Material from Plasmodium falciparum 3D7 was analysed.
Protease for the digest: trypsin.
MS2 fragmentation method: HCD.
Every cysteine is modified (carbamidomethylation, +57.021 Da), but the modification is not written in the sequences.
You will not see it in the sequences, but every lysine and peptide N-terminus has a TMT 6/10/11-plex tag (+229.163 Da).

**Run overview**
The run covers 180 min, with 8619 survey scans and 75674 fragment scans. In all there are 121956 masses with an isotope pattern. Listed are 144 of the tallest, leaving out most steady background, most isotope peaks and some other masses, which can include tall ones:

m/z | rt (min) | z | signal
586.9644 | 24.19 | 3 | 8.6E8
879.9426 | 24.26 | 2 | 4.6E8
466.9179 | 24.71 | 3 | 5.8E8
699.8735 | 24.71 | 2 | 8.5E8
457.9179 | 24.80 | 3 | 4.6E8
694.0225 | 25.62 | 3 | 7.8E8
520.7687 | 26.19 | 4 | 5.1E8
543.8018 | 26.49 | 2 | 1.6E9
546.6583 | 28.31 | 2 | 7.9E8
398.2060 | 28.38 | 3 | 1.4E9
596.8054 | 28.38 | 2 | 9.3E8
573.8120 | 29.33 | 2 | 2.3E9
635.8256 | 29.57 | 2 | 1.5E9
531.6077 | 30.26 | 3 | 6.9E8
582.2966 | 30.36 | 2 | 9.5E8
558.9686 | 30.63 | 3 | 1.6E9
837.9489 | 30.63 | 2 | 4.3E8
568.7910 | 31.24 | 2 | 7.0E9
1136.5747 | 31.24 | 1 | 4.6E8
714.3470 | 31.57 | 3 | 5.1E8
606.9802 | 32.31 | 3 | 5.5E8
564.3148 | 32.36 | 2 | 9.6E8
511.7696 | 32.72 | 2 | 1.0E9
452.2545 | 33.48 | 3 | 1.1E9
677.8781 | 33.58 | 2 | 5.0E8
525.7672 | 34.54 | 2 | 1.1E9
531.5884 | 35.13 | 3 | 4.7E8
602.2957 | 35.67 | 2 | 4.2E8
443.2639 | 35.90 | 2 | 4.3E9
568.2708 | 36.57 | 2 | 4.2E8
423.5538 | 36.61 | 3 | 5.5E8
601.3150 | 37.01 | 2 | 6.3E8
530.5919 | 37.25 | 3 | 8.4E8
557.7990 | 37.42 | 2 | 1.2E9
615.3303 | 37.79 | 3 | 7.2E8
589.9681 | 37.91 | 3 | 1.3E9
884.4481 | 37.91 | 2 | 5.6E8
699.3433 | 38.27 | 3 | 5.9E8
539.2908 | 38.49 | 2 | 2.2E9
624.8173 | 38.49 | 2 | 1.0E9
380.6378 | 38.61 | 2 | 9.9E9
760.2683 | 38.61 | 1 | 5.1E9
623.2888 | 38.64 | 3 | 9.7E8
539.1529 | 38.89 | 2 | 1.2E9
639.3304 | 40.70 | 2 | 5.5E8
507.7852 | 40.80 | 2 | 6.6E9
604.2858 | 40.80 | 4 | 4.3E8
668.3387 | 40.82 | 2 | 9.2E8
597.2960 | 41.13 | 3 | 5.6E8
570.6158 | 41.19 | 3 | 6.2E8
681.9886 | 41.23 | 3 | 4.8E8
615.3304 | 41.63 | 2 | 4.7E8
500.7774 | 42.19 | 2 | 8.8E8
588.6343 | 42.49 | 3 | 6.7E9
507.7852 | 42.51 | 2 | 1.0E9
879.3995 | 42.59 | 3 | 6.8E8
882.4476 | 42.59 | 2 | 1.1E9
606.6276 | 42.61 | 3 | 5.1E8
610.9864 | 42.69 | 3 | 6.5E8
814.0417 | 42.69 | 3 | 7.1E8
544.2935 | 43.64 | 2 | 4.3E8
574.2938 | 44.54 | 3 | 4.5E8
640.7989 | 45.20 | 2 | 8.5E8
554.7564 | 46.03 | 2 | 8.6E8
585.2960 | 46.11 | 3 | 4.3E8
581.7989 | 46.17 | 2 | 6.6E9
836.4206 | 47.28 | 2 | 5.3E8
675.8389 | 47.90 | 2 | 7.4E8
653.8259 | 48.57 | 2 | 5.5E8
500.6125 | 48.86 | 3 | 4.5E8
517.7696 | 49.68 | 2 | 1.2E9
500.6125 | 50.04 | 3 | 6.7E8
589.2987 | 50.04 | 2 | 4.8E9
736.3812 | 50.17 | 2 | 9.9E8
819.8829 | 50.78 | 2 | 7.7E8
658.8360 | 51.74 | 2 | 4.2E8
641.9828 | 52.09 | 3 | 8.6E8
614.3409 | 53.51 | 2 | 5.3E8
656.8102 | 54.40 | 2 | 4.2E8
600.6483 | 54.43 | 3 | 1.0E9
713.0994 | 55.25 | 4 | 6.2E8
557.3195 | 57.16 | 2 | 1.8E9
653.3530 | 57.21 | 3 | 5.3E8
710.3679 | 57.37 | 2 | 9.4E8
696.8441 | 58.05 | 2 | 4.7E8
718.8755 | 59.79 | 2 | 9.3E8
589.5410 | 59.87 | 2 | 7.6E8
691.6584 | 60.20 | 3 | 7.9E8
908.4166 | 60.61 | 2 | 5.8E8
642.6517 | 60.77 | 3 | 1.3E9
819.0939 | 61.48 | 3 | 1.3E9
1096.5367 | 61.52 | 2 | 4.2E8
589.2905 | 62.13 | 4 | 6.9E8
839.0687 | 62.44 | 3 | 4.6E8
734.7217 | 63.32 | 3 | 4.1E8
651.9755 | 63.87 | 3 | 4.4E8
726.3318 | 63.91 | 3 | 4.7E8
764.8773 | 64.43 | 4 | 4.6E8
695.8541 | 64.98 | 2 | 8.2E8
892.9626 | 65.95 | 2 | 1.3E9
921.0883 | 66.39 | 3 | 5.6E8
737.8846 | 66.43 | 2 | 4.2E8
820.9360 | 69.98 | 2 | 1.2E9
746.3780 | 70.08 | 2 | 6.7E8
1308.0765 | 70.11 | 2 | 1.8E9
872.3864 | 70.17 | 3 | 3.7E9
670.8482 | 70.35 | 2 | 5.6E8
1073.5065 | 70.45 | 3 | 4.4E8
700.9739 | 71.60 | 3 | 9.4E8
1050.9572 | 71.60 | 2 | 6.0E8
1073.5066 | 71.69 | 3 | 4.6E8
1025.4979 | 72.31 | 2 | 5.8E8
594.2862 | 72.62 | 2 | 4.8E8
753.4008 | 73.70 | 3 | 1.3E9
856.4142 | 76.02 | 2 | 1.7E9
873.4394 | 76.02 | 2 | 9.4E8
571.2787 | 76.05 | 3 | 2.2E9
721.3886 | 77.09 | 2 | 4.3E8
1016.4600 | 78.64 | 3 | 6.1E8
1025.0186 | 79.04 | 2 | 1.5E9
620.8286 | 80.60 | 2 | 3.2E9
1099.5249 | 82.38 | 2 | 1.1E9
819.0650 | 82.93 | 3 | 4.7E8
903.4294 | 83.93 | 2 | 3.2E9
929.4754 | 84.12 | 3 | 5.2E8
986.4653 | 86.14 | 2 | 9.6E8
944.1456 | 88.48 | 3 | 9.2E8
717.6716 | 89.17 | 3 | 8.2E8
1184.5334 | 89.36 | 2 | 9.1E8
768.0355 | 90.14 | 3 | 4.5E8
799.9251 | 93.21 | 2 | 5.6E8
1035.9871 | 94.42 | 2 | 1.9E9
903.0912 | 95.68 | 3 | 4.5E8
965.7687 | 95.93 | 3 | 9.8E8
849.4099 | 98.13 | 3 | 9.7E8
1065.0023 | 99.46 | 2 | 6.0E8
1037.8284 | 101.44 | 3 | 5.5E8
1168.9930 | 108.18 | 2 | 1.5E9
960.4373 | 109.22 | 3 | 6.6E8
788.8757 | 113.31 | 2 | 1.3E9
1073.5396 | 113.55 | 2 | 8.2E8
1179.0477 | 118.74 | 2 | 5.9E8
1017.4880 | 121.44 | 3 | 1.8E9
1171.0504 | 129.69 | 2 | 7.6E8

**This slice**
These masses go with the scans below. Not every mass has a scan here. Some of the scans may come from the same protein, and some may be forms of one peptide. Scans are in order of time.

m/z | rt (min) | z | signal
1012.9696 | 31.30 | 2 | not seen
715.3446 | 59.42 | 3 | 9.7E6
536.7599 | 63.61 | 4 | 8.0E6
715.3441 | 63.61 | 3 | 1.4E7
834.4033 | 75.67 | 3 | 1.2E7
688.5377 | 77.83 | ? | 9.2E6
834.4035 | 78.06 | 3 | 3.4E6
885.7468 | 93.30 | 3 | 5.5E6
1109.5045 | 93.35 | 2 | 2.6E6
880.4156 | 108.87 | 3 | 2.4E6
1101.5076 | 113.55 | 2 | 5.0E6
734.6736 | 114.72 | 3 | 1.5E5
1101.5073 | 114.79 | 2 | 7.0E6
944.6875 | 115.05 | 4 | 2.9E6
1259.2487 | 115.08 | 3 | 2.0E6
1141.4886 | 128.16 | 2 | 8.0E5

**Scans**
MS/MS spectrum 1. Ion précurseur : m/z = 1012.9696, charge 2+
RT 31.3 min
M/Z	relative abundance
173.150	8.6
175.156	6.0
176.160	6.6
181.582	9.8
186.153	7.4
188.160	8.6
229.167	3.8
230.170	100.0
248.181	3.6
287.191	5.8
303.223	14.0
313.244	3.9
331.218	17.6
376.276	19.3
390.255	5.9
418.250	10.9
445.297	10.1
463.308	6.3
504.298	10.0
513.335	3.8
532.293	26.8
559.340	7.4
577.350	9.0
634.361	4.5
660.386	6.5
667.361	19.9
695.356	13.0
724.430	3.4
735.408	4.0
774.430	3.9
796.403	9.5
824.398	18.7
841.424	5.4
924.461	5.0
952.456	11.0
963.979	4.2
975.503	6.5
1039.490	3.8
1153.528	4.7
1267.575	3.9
Ion assignments:
376.276 → y1 +K
463.308 → y2 +S
577.350 → y3 +N
331.218 → b1 +T
418.250 → b2 +S
532.293 → b3 +N
695.356 → b4 +Y
824.398 → b5 +E
952.456 → b6 +Q
1039.490 → b7 +S
1153.528 → b8 +N
1267.575 → b9 +N
445.297 → y2-H2O
559.340 → y3-H2O
660.386 → y4-H3PO4
774.430 → y5-H3PO4
975.503 → y7-H3PO4
303.223 → a1
390.255 → a2
504.298 → a3
667.361 → a4
796.403 → a5
924.461 → a6
963.979 → p-H3PO4 2+
230.170 → cleaved tag
Possible peptides:
1. TSNYEQSNNT(+79.97)NSK 0.90
2. TSNYEQSNNTNS(+79.97)K 0.10
The fragments leave the site open.
Protein: Zinc finger protein, putative (PF3D7_0308100, O77322)

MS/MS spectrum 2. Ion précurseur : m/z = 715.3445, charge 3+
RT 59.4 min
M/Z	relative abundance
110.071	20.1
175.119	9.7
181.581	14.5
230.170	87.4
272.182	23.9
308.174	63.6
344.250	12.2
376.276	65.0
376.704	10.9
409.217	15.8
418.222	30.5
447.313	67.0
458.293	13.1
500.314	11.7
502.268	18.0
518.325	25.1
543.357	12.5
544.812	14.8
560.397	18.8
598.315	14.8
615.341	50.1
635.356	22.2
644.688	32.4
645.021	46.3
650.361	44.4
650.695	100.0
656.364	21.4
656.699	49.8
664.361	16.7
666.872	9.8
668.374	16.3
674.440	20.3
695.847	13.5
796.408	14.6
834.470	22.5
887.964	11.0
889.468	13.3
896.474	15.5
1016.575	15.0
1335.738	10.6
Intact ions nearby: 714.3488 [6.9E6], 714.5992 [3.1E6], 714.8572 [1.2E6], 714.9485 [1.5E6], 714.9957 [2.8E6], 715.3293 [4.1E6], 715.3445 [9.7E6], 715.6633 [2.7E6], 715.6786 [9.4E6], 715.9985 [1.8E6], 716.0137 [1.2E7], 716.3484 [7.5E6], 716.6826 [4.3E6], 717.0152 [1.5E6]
Ion assignments:
376.276 → y1 +K
635.356 → y4 +GSD
664.361 → b3 +RYD
230.170 → cleaved tag
Possible peptides:
1. RYDS(+79.97)IES(+79.97)LRGSDK 0.75
2. something else 0.25
Protein: Zinc finger protein, putative (PF3D7_0308100, O77322), if the peptide is right

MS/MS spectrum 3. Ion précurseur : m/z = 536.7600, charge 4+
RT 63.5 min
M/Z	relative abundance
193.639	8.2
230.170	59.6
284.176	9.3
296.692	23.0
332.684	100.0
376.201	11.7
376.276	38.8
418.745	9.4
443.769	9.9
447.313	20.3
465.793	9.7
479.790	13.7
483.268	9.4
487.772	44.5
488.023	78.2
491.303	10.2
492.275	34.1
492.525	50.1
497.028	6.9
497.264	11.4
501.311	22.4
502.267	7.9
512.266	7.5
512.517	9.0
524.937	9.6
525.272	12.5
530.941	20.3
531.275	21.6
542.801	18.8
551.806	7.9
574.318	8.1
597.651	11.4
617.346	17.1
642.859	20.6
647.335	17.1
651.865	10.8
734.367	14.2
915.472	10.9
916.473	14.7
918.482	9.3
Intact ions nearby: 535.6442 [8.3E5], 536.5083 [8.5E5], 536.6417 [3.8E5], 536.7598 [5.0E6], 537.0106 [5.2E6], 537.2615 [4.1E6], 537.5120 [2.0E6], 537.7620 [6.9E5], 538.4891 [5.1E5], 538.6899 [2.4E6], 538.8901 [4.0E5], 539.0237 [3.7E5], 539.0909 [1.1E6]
Ion assignments:
376.276 → y1 +K
491.303 → y2 +D
193.639 → b1 2+ +R
332.684 → b3 2+ +YD
376.201 → b4 2+ +S
497.264 → b6 2+ +IE
617.346 → y4-H3PO4
443.769 → y6-H3PO4 2+
647.335 → b3-NH3
734.367 → b4-NH3
512.266 → p-H3PO4 4+
230.170 → cleaved tag
512.517 → p-H3PO4 4+ M+1
Possible peptides:
1. RYDSIES(+79.97)LRGS(+79.97)DK 0.99
Protein: Zinc finger protein, putative (PF3D7_0308100, O77322)

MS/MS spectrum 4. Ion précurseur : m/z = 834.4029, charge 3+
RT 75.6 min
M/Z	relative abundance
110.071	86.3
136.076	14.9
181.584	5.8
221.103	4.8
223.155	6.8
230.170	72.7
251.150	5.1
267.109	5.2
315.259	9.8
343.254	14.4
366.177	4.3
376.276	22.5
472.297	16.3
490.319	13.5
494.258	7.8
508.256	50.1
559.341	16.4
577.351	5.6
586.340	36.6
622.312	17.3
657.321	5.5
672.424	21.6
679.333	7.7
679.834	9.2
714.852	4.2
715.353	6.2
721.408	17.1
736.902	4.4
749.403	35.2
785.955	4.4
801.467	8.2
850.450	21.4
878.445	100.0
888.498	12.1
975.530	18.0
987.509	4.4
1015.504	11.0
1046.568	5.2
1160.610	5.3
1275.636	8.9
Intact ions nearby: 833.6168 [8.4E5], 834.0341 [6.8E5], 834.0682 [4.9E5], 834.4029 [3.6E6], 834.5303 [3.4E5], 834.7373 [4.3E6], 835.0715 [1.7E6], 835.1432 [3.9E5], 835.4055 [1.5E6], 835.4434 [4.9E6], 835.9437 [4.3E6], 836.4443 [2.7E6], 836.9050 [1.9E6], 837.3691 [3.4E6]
Ion assignments:
376.276 → y1 +K
490.319 → y2 +N
657.321 → y3 +S(+79.97)
343.254 → b1 +I
472.297 → b2 +E
586.340 → b3 +N
749.403 → b4 +Y
878.445 → b5 +E
1015.504 → b6 +H
508.256 → b6 2+
622.312 → b8 2+ +ID
679.333 → b9 2+ +N
714.852 → b10 2+ +A
559.341 → y3-H3PO4
672.424 → y4-H3PO4
801.467 → y5-H3PO4
888.498 → y6-H3PO4
975.530 → y7-H3PO4
1046.568 → y8-H3PO4
1160.610 → y9-H3PO4
1275.636 → y10-H3PO4
315.259 → a1
721.408 → a4
850.450 → a5
987.509 → a6
223.155 → internal HI-CO
251.150 → internal HI
267.109 → internal EH
366.177 → internal HID
110.071 → H immonium
136.076 → Y immonium
230.170 → cleaved tag
679.834 → b9 2+ M+1
715.353 → b10 2+ M+1
Possible peptides:
1. IENYEHIDNASSEIS(+79.97)NK 0.99
Protein: Zinc finger protein, putative (PF3D7_0308100, O77322)

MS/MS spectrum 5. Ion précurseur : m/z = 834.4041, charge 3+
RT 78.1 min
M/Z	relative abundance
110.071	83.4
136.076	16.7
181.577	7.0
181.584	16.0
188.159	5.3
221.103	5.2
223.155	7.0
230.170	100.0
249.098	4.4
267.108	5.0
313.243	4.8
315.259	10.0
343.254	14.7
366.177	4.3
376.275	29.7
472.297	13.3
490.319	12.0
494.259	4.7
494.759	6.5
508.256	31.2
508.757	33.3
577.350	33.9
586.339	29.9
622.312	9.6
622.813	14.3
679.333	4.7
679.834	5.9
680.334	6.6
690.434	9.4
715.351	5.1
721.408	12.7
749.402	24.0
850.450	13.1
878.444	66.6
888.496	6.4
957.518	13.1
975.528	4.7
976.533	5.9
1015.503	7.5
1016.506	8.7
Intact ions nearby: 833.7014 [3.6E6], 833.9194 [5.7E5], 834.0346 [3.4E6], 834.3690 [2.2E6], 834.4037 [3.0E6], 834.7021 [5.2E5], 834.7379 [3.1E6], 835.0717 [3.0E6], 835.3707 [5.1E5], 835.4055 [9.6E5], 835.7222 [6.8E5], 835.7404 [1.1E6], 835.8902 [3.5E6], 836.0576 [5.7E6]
Same precursor as scan 4, but 3 min later. A modification may sit on another residue here, which would move the fragments between the two sites. Shared peaks include that scan's b4, b5, b6, b6 2+, b8 2+, b9 2+, y1 and y2.
Ion assignments:
376.275 → y1 +K
490.319 → y2 +N
577.350 → y3 +S
690.434 → y4 +I
343.254 → b1 +I
472.297 → b2 +E
586.339 → b3 +N
749.402 → b4 +Y
878.444 → b5 +E
1015.503 → b6 +H
508.256 → b6 2+
622.312 → b8 2+ +ID
679.333 → b9 2+ +N
888.496 → y6-H3PO4
975.528 → y7-H3PO4
315.259 → a1
721.408 → a4
850.450 → a5
249.098 → internal EH-H2O
267.108 → internal EH
366.177 → internal HID
110.071 → H immonium
136.076 → Y immonium
230.170 → cleaved tag
508.757 → b6 2+ M+1
622.813 → b8 2+ M+1
679.834 → b9 2+ M+1
680.334 → b9 2+ M+2
1016.506 → b6 M+1
Possible peptides:
1. IENYEHIDNASS(+79.97)EISNK 0.80
2. IENYEHIDNAS(+79.97)SEISNK 0.20
The fragments leave the site open.
Protein: Zinc finger protein, putative (PF3D7_0308100, O77322)

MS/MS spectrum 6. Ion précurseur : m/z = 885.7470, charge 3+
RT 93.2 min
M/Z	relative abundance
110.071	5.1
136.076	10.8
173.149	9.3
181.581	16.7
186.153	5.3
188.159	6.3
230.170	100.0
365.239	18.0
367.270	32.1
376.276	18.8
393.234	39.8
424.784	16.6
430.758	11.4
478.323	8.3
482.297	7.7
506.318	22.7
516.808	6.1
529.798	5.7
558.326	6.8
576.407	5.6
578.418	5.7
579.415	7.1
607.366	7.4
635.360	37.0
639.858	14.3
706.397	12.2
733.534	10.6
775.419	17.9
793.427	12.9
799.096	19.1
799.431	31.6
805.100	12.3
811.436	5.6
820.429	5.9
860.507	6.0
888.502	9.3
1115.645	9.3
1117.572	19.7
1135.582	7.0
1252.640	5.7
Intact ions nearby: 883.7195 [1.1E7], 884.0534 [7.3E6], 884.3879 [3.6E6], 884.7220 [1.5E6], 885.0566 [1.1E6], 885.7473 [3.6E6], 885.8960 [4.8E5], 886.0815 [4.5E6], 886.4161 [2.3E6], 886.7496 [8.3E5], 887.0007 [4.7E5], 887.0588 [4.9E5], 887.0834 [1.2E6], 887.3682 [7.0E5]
Ion assignments:
376.276 → y1 +K
733.534 → y2 +K
367.270 → y2 2+
424.784 → y3 2+ +D
482.297 → y4 2+ +D
393.234 → b1 +Y
506.318 → b2 +L
635.360 → b3 +E
706.397 → b4 +A
793.427 → b5 +S
1135.582 → b8 +IND
516.808 → y5-H3PO4 2+
775.419 → b5-H2O
888.502 → b6-H2O
1117.572 → b8-H2O
365.239 → a1
478.323 → a2
607.366 → a3
136.076 → Y immonium
230.170 → cleaved tag
Possible peptides:
1. YLEASINDY(+79.97)M(+15.99)S(+79.97)DDKK 0.90
2. YLEAS(+79.97)INDYM(+15.99)S(+79.97)DDKK 0.05
The fragments leave the site open.
Protein: Zinc finger protein, putative (PF3D7_0308100, O77322)

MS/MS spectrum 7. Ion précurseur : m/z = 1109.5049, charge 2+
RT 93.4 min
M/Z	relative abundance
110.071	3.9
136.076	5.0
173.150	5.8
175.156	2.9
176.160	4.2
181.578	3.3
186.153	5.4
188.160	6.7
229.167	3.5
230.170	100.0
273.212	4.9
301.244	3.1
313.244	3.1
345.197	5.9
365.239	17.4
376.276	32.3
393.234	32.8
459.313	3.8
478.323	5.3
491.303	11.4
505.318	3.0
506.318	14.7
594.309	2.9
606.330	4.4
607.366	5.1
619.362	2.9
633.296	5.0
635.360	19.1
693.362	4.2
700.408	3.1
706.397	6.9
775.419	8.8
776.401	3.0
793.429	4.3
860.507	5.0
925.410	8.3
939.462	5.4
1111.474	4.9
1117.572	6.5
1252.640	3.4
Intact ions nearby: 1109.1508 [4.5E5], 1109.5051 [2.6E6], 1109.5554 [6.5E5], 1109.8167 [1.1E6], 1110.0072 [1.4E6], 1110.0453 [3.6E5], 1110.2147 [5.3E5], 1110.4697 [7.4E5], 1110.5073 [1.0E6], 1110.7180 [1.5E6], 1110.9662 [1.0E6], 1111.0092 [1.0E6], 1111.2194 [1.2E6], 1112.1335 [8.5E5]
Compared with scan 6, this peptide measures about 437.22 Da lighter. Recurring here: that scan's b1, b2, b3, b4, b5 and y1.
Ion assignments:
376.276 → y1 +K
491.303 → y2 +D
606.330 → y3 +D
693.362 → y4 +S
393.234 → b1 +Y
506.318 → b2 +L
635.360 → b3 +E
706.397 → b4 +A
793.429 → b5 +S
776.401 → y5-CH4SO
775.419 → b5-H2O
1117.572 → b8-H2O
365.239 → a1
478.323 → a2
607.366 → a3
136.076 → Y immonium
230.170 → cleaved tag
Possible peptides:
1. YLEASINDY(+79.97)M(+15.99)SDDK 0.70
2. YLEAS(+79.97)INDYM(+15.99)SDDK 0.30
The fragments leave the site open.
Protein: Zinc finger protein, putative (PF3D7_0308100, O77322)

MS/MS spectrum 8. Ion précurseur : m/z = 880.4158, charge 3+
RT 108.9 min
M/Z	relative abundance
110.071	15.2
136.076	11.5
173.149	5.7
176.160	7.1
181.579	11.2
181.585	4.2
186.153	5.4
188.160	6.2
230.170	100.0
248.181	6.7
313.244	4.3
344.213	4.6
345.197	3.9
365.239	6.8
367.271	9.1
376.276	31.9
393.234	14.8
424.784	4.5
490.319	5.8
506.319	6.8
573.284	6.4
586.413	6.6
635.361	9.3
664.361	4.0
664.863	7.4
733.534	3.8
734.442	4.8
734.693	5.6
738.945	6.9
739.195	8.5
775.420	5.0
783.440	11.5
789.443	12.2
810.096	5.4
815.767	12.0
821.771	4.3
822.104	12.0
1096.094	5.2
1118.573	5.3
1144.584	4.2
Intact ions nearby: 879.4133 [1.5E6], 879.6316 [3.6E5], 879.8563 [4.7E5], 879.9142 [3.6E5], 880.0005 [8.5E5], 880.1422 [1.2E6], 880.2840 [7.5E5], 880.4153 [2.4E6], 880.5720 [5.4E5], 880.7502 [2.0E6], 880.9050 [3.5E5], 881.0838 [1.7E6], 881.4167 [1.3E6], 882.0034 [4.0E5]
Ion assignments:
376.276 → y1 +K
733.534 → y2 +K
367.271 → y2 2+
424.784 → y3 2+ +D
393.234 → b1 +Y
506.319 → b2 +L
635.361 → b3 +E
775.420 → b5-H3PO4
365.239 → a1
136.076 → Y immonium
230.170 → cleaved tag
Possible peptides:
1. YLEAS(+79.97)INDYMS(+79.97)DDKK 0.40
2. YLEAS(+79.97)INDY(+79.97)MSDDKK 0.40
3. YLEASINDY(+79.97)MS(+79.97)DDKK 0.15
The fragments leave the site open.
Protein: Zinc finger protein, putative (PF3D7_0308100, O77322)

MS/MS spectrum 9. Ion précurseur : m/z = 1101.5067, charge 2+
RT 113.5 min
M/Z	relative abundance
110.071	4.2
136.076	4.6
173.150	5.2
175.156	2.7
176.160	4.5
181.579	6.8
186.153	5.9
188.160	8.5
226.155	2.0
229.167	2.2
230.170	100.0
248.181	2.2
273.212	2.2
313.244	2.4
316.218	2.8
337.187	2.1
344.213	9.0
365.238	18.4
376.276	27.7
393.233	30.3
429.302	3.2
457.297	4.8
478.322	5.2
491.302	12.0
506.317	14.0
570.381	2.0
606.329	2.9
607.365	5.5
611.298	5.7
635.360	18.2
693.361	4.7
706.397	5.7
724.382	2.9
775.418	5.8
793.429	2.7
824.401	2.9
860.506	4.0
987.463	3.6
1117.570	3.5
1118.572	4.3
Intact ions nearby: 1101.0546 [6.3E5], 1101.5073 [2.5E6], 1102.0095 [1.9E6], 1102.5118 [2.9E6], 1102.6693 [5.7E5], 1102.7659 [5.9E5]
Against scan 6, this peptide measures about 453.22 Da lighter. Shared peaks include that scan's b1, b2, b3, b4 and y1.
Ion assignments:
376.276 → y1 +K
491.302 → y2 +D
606.329 → y3 +D
693.361 → y4 +S
824.401 → y5 +M
987.463 → y6 +Y
393.233 → b1 +Y
506.317 → b2 +L
635.360 → b3 +E
706.397 → b4 +A
775.418 → b5-H3PO4
1117.570 → b8-H3PO4
365.238 → a1
478.322 → a2
607.365 → a3
136.076 → Y immonium
230.170 → cleaved tag
1118.572 → b8-H3PO4 M+1
Possible peptides:
1. YLEAS(+79.97)INDYMSDDK 0.95
2. YLEASINDY(+79.97)MSDDK 0.05
The fragments leave the site open.
Protein: Zinc finger protein, putative (PF3D7_0308100, O77322)

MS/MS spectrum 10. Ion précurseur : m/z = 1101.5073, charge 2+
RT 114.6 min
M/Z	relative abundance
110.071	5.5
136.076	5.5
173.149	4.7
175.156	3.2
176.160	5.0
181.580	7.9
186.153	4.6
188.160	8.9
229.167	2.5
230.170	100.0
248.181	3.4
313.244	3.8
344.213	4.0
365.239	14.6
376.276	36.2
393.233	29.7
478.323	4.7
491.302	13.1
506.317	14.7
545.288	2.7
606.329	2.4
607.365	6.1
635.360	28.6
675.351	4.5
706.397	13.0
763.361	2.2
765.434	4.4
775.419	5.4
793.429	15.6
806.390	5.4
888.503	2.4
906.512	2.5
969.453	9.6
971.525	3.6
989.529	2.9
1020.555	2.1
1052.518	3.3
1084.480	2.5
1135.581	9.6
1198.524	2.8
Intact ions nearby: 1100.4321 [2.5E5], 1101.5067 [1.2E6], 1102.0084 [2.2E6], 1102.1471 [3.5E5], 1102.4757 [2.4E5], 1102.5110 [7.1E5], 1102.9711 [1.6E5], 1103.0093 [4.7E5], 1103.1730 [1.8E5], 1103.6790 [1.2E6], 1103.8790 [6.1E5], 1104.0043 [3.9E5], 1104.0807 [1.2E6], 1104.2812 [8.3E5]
Same precursor as scan 9. A modification may sit on another residue here, which would move the fragments between the two sites. Recurring here: that scan's b1, b2, b3, b4, y1, y2 and y3.
Ion assignments:
376.276 → y1 +K
491.302 → y2 +D
606.329 → y3 +D
393.233 → b1 +Y
506.317 → b2 +L
635.360 → b3 +E
706.397 → b4 +A
793.429 → b5 +S
906.512 → b6 +I
1020.555 → b7 +N
1135.581 → b8 +D
675.351 → y4-H3PO4
806.390 → y5-H3PO4
969.453 → y6-H3PO4
1084.480 → y7-H3PO4
1198.524 → y8-H3PO4
775.419 → b5-H2O
888.503 → b6-H2O
365.239 → a1
478.323 → a2
607.365 → a3
765.434 → a5
1052.518 → p-H3PO4 2+
136.076 → Y immonium
230.170 → cleaved tag
Possible peptides:
1. YLEASINDYMS(+79.97)DDK 0.99
Protein: Zinc finger protein, putative (PF3D7_0308100, O77322)

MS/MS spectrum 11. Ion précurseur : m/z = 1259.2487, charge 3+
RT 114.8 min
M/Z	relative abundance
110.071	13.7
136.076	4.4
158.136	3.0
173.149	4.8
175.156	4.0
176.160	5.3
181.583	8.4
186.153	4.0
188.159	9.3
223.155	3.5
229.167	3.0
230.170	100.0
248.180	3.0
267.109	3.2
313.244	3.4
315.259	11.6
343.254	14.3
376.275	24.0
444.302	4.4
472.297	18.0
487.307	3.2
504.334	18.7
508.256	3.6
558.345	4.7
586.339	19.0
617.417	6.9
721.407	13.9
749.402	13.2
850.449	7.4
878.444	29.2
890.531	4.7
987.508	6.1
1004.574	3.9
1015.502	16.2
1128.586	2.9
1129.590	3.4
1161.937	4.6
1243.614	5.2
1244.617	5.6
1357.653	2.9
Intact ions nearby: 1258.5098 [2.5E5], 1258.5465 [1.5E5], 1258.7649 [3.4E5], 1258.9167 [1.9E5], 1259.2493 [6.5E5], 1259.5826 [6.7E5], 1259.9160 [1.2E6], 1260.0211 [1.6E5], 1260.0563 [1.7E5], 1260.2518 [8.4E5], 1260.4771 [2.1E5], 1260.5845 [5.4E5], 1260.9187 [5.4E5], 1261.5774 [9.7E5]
Relative to scan 4, the neutral mass is about 1274.54 Da heavier. The peaks in common include scan 4's b1, b2, b3, b4, b5, b6, b6 2+ and y1.
Ion assignments:
376.275 → y1 +K
504.334 → y2 +Q
617.417 → y3 +I
890.531 → y5 +CL
1004.574 → y6 +N
343.254 → b1 +I
472.297 → b2 +E
586.339 → b3 +N
749.402 → b4 +Y
878.444 → b5 +E
1015.502 → b6 +H
508.256 → b6 2+
1128.586 → b7 +I
1243.614 → b8 +D
1357.653 → b9 +N
487.307 → y2-NH3
315.259 → a1
444.302 → a2
558.345 → a3
721.407 → a4
850.449 → a5
987.508 → a6
267.109 → internal EH
110.071 → H immonium
136.076 → Y immonium
230.170 → cleaved tag
1129.590 → b7 M+1
1244.617 → b8 M+1
Possible peptides:
1. IENYEHIDNAS(+79.97)S(+79.97)EIS(+79.97)NKENCLIQK 0.90
Protein: Zinc finger protein, putative (PF3D7_0308100, O77322)

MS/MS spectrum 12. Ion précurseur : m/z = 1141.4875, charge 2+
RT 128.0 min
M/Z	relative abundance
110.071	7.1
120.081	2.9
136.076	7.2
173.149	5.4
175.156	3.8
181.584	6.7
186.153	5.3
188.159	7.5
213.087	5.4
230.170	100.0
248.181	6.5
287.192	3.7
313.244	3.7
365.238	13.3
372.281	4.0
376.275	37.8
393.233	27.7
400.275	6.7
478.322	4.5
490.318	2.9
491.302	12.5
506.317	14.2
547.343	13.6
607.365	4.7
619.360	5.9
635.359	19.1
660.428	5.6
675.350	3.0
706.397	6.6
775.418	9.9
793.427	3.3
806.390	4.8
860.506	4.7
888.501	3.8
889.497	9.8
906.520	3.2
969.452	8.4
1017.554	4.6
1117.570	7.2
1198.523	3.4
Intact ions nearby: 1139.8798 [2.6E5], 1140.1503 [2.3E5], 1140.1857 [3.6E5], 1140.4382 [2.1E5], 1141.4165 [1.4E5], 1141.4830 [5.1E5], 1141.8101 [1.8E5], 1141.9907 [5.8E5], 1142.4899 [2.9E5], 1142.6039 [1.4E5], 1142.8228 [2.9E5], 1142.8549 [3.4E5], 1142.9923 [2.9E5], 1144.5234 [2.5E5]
Compared with scan 10, this peptide measures about 79.96 Da heavier. Shared peaks include that scan's b1, b2, b3, b4, y1 and y2.
Ion assignments:
376.275 → y1 +K
491.302 → y2 +D
393.233 → b1 +Y
506.317 → b2 +L
635.359 → b3 +E
706.397 → b4 +A
675.350 → y4-H3PO4
806.390 → y5-H3PO4
969.452 → y6-H3PO4
775.418 → b5-H3PO4
888.501 → b6-H3PO4
1117.570 → b8-H3PO4
1198.523 → b8-NH3
365.238 → a1
478.322 → a2
607.365 → a3
136.076 → Y immonium
230.170 → cleaved tag
Possible peptides:
1. YLEAS(+79.97)INDYMS(+79.97)DDK 0.99
Protein: Zinc finger protein, putative (PF3D7_0308100, O77322)

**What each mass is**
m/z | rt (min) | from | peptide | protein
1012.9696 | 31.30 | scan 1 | TSNYEQSNNT(+79.97)NSK (site uncertain) | Zinc finger protein, putative (O77322)
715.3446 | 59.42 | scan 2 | RYDS(+79.97)IES(+79.97)LRGSDK (uncertain) | Zinc finger protein, putative (O77322), if the peptide is right
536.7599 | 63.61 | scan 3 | RYDSIES(+79.97)LRGS(+79.97)DK | Zinc finger protein, putative (O77322)
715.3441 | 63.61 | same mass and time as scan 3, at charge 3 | RYDSIES(+79.97)LRGS(+79.97)DK | Zinc finger protein, putative (O77322)
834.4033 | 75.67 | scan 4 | IENYEHIDNASSEIS(+79.97)NK | Zinc finger protein, putative (O77322)
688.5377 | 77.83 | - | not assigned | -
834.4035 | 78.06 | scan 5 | IENYEHIDNASS(+79.97)EISNK (site uncertain) | Zinc finger protein, putative (O77322)
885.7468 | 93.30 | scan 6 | YLEASINDY(+79.97)M(+15.99)S(+79.97)DDKK (site uncertain) | Zinc finger protein, putative (O77322)
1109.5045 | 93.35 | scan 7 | YLEASINDY(+79.97)M(+15.99)SDDK (site uncertain) | Zinc finger protein, putative (O77322)
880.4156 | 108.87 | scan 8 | YLEAS(+79.97)INDYMS(+79.97)DDKK (site uncertain) | Zinc finger protein, putative (O77322)
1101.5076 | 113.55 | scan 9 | YLEAS(+79.97)INDYMSDDK (site uncertain) | Zinc finger protein, putative (O77322)
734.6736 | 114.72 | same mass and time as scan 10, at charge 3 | YLEASINDYMS(+79.97)DDK | Zinc finger protein, putative (O77322)
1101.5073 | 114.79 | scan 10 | YLEASINDYMS(+79.97)DDK | Zinc finger protein, putative (O77322)
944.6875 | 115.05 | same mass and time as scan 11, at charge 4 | IENYEHIDNAS(+79.97)S(+79.97)EIS(+79.97)NKENCLIQK | Zinc finger protein, putative (O77322)
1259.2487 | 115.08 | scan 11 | IENYEHIDNAS(+79.97)S(+79.97)EIS(+79.97)NKENCLIQK | Zinc finger protein, putative (O77322)
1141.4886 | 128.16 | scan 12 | YLEAS(+79.97)INDYMS(+79.97)DDK | Zinc finger protein, putative (O77322)

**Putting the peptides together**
- Scans 1, 3, 4, 5, 6, 7, 8, 9, 10, 11 and 12: 6 peptides of Zinc finger protein, putative (PF3D7_0308100, O77322). These scans cover residues 770-793, 935-949, 952-964 and 1049-1061 of its 1711 residues. Scan 2 may belong here too.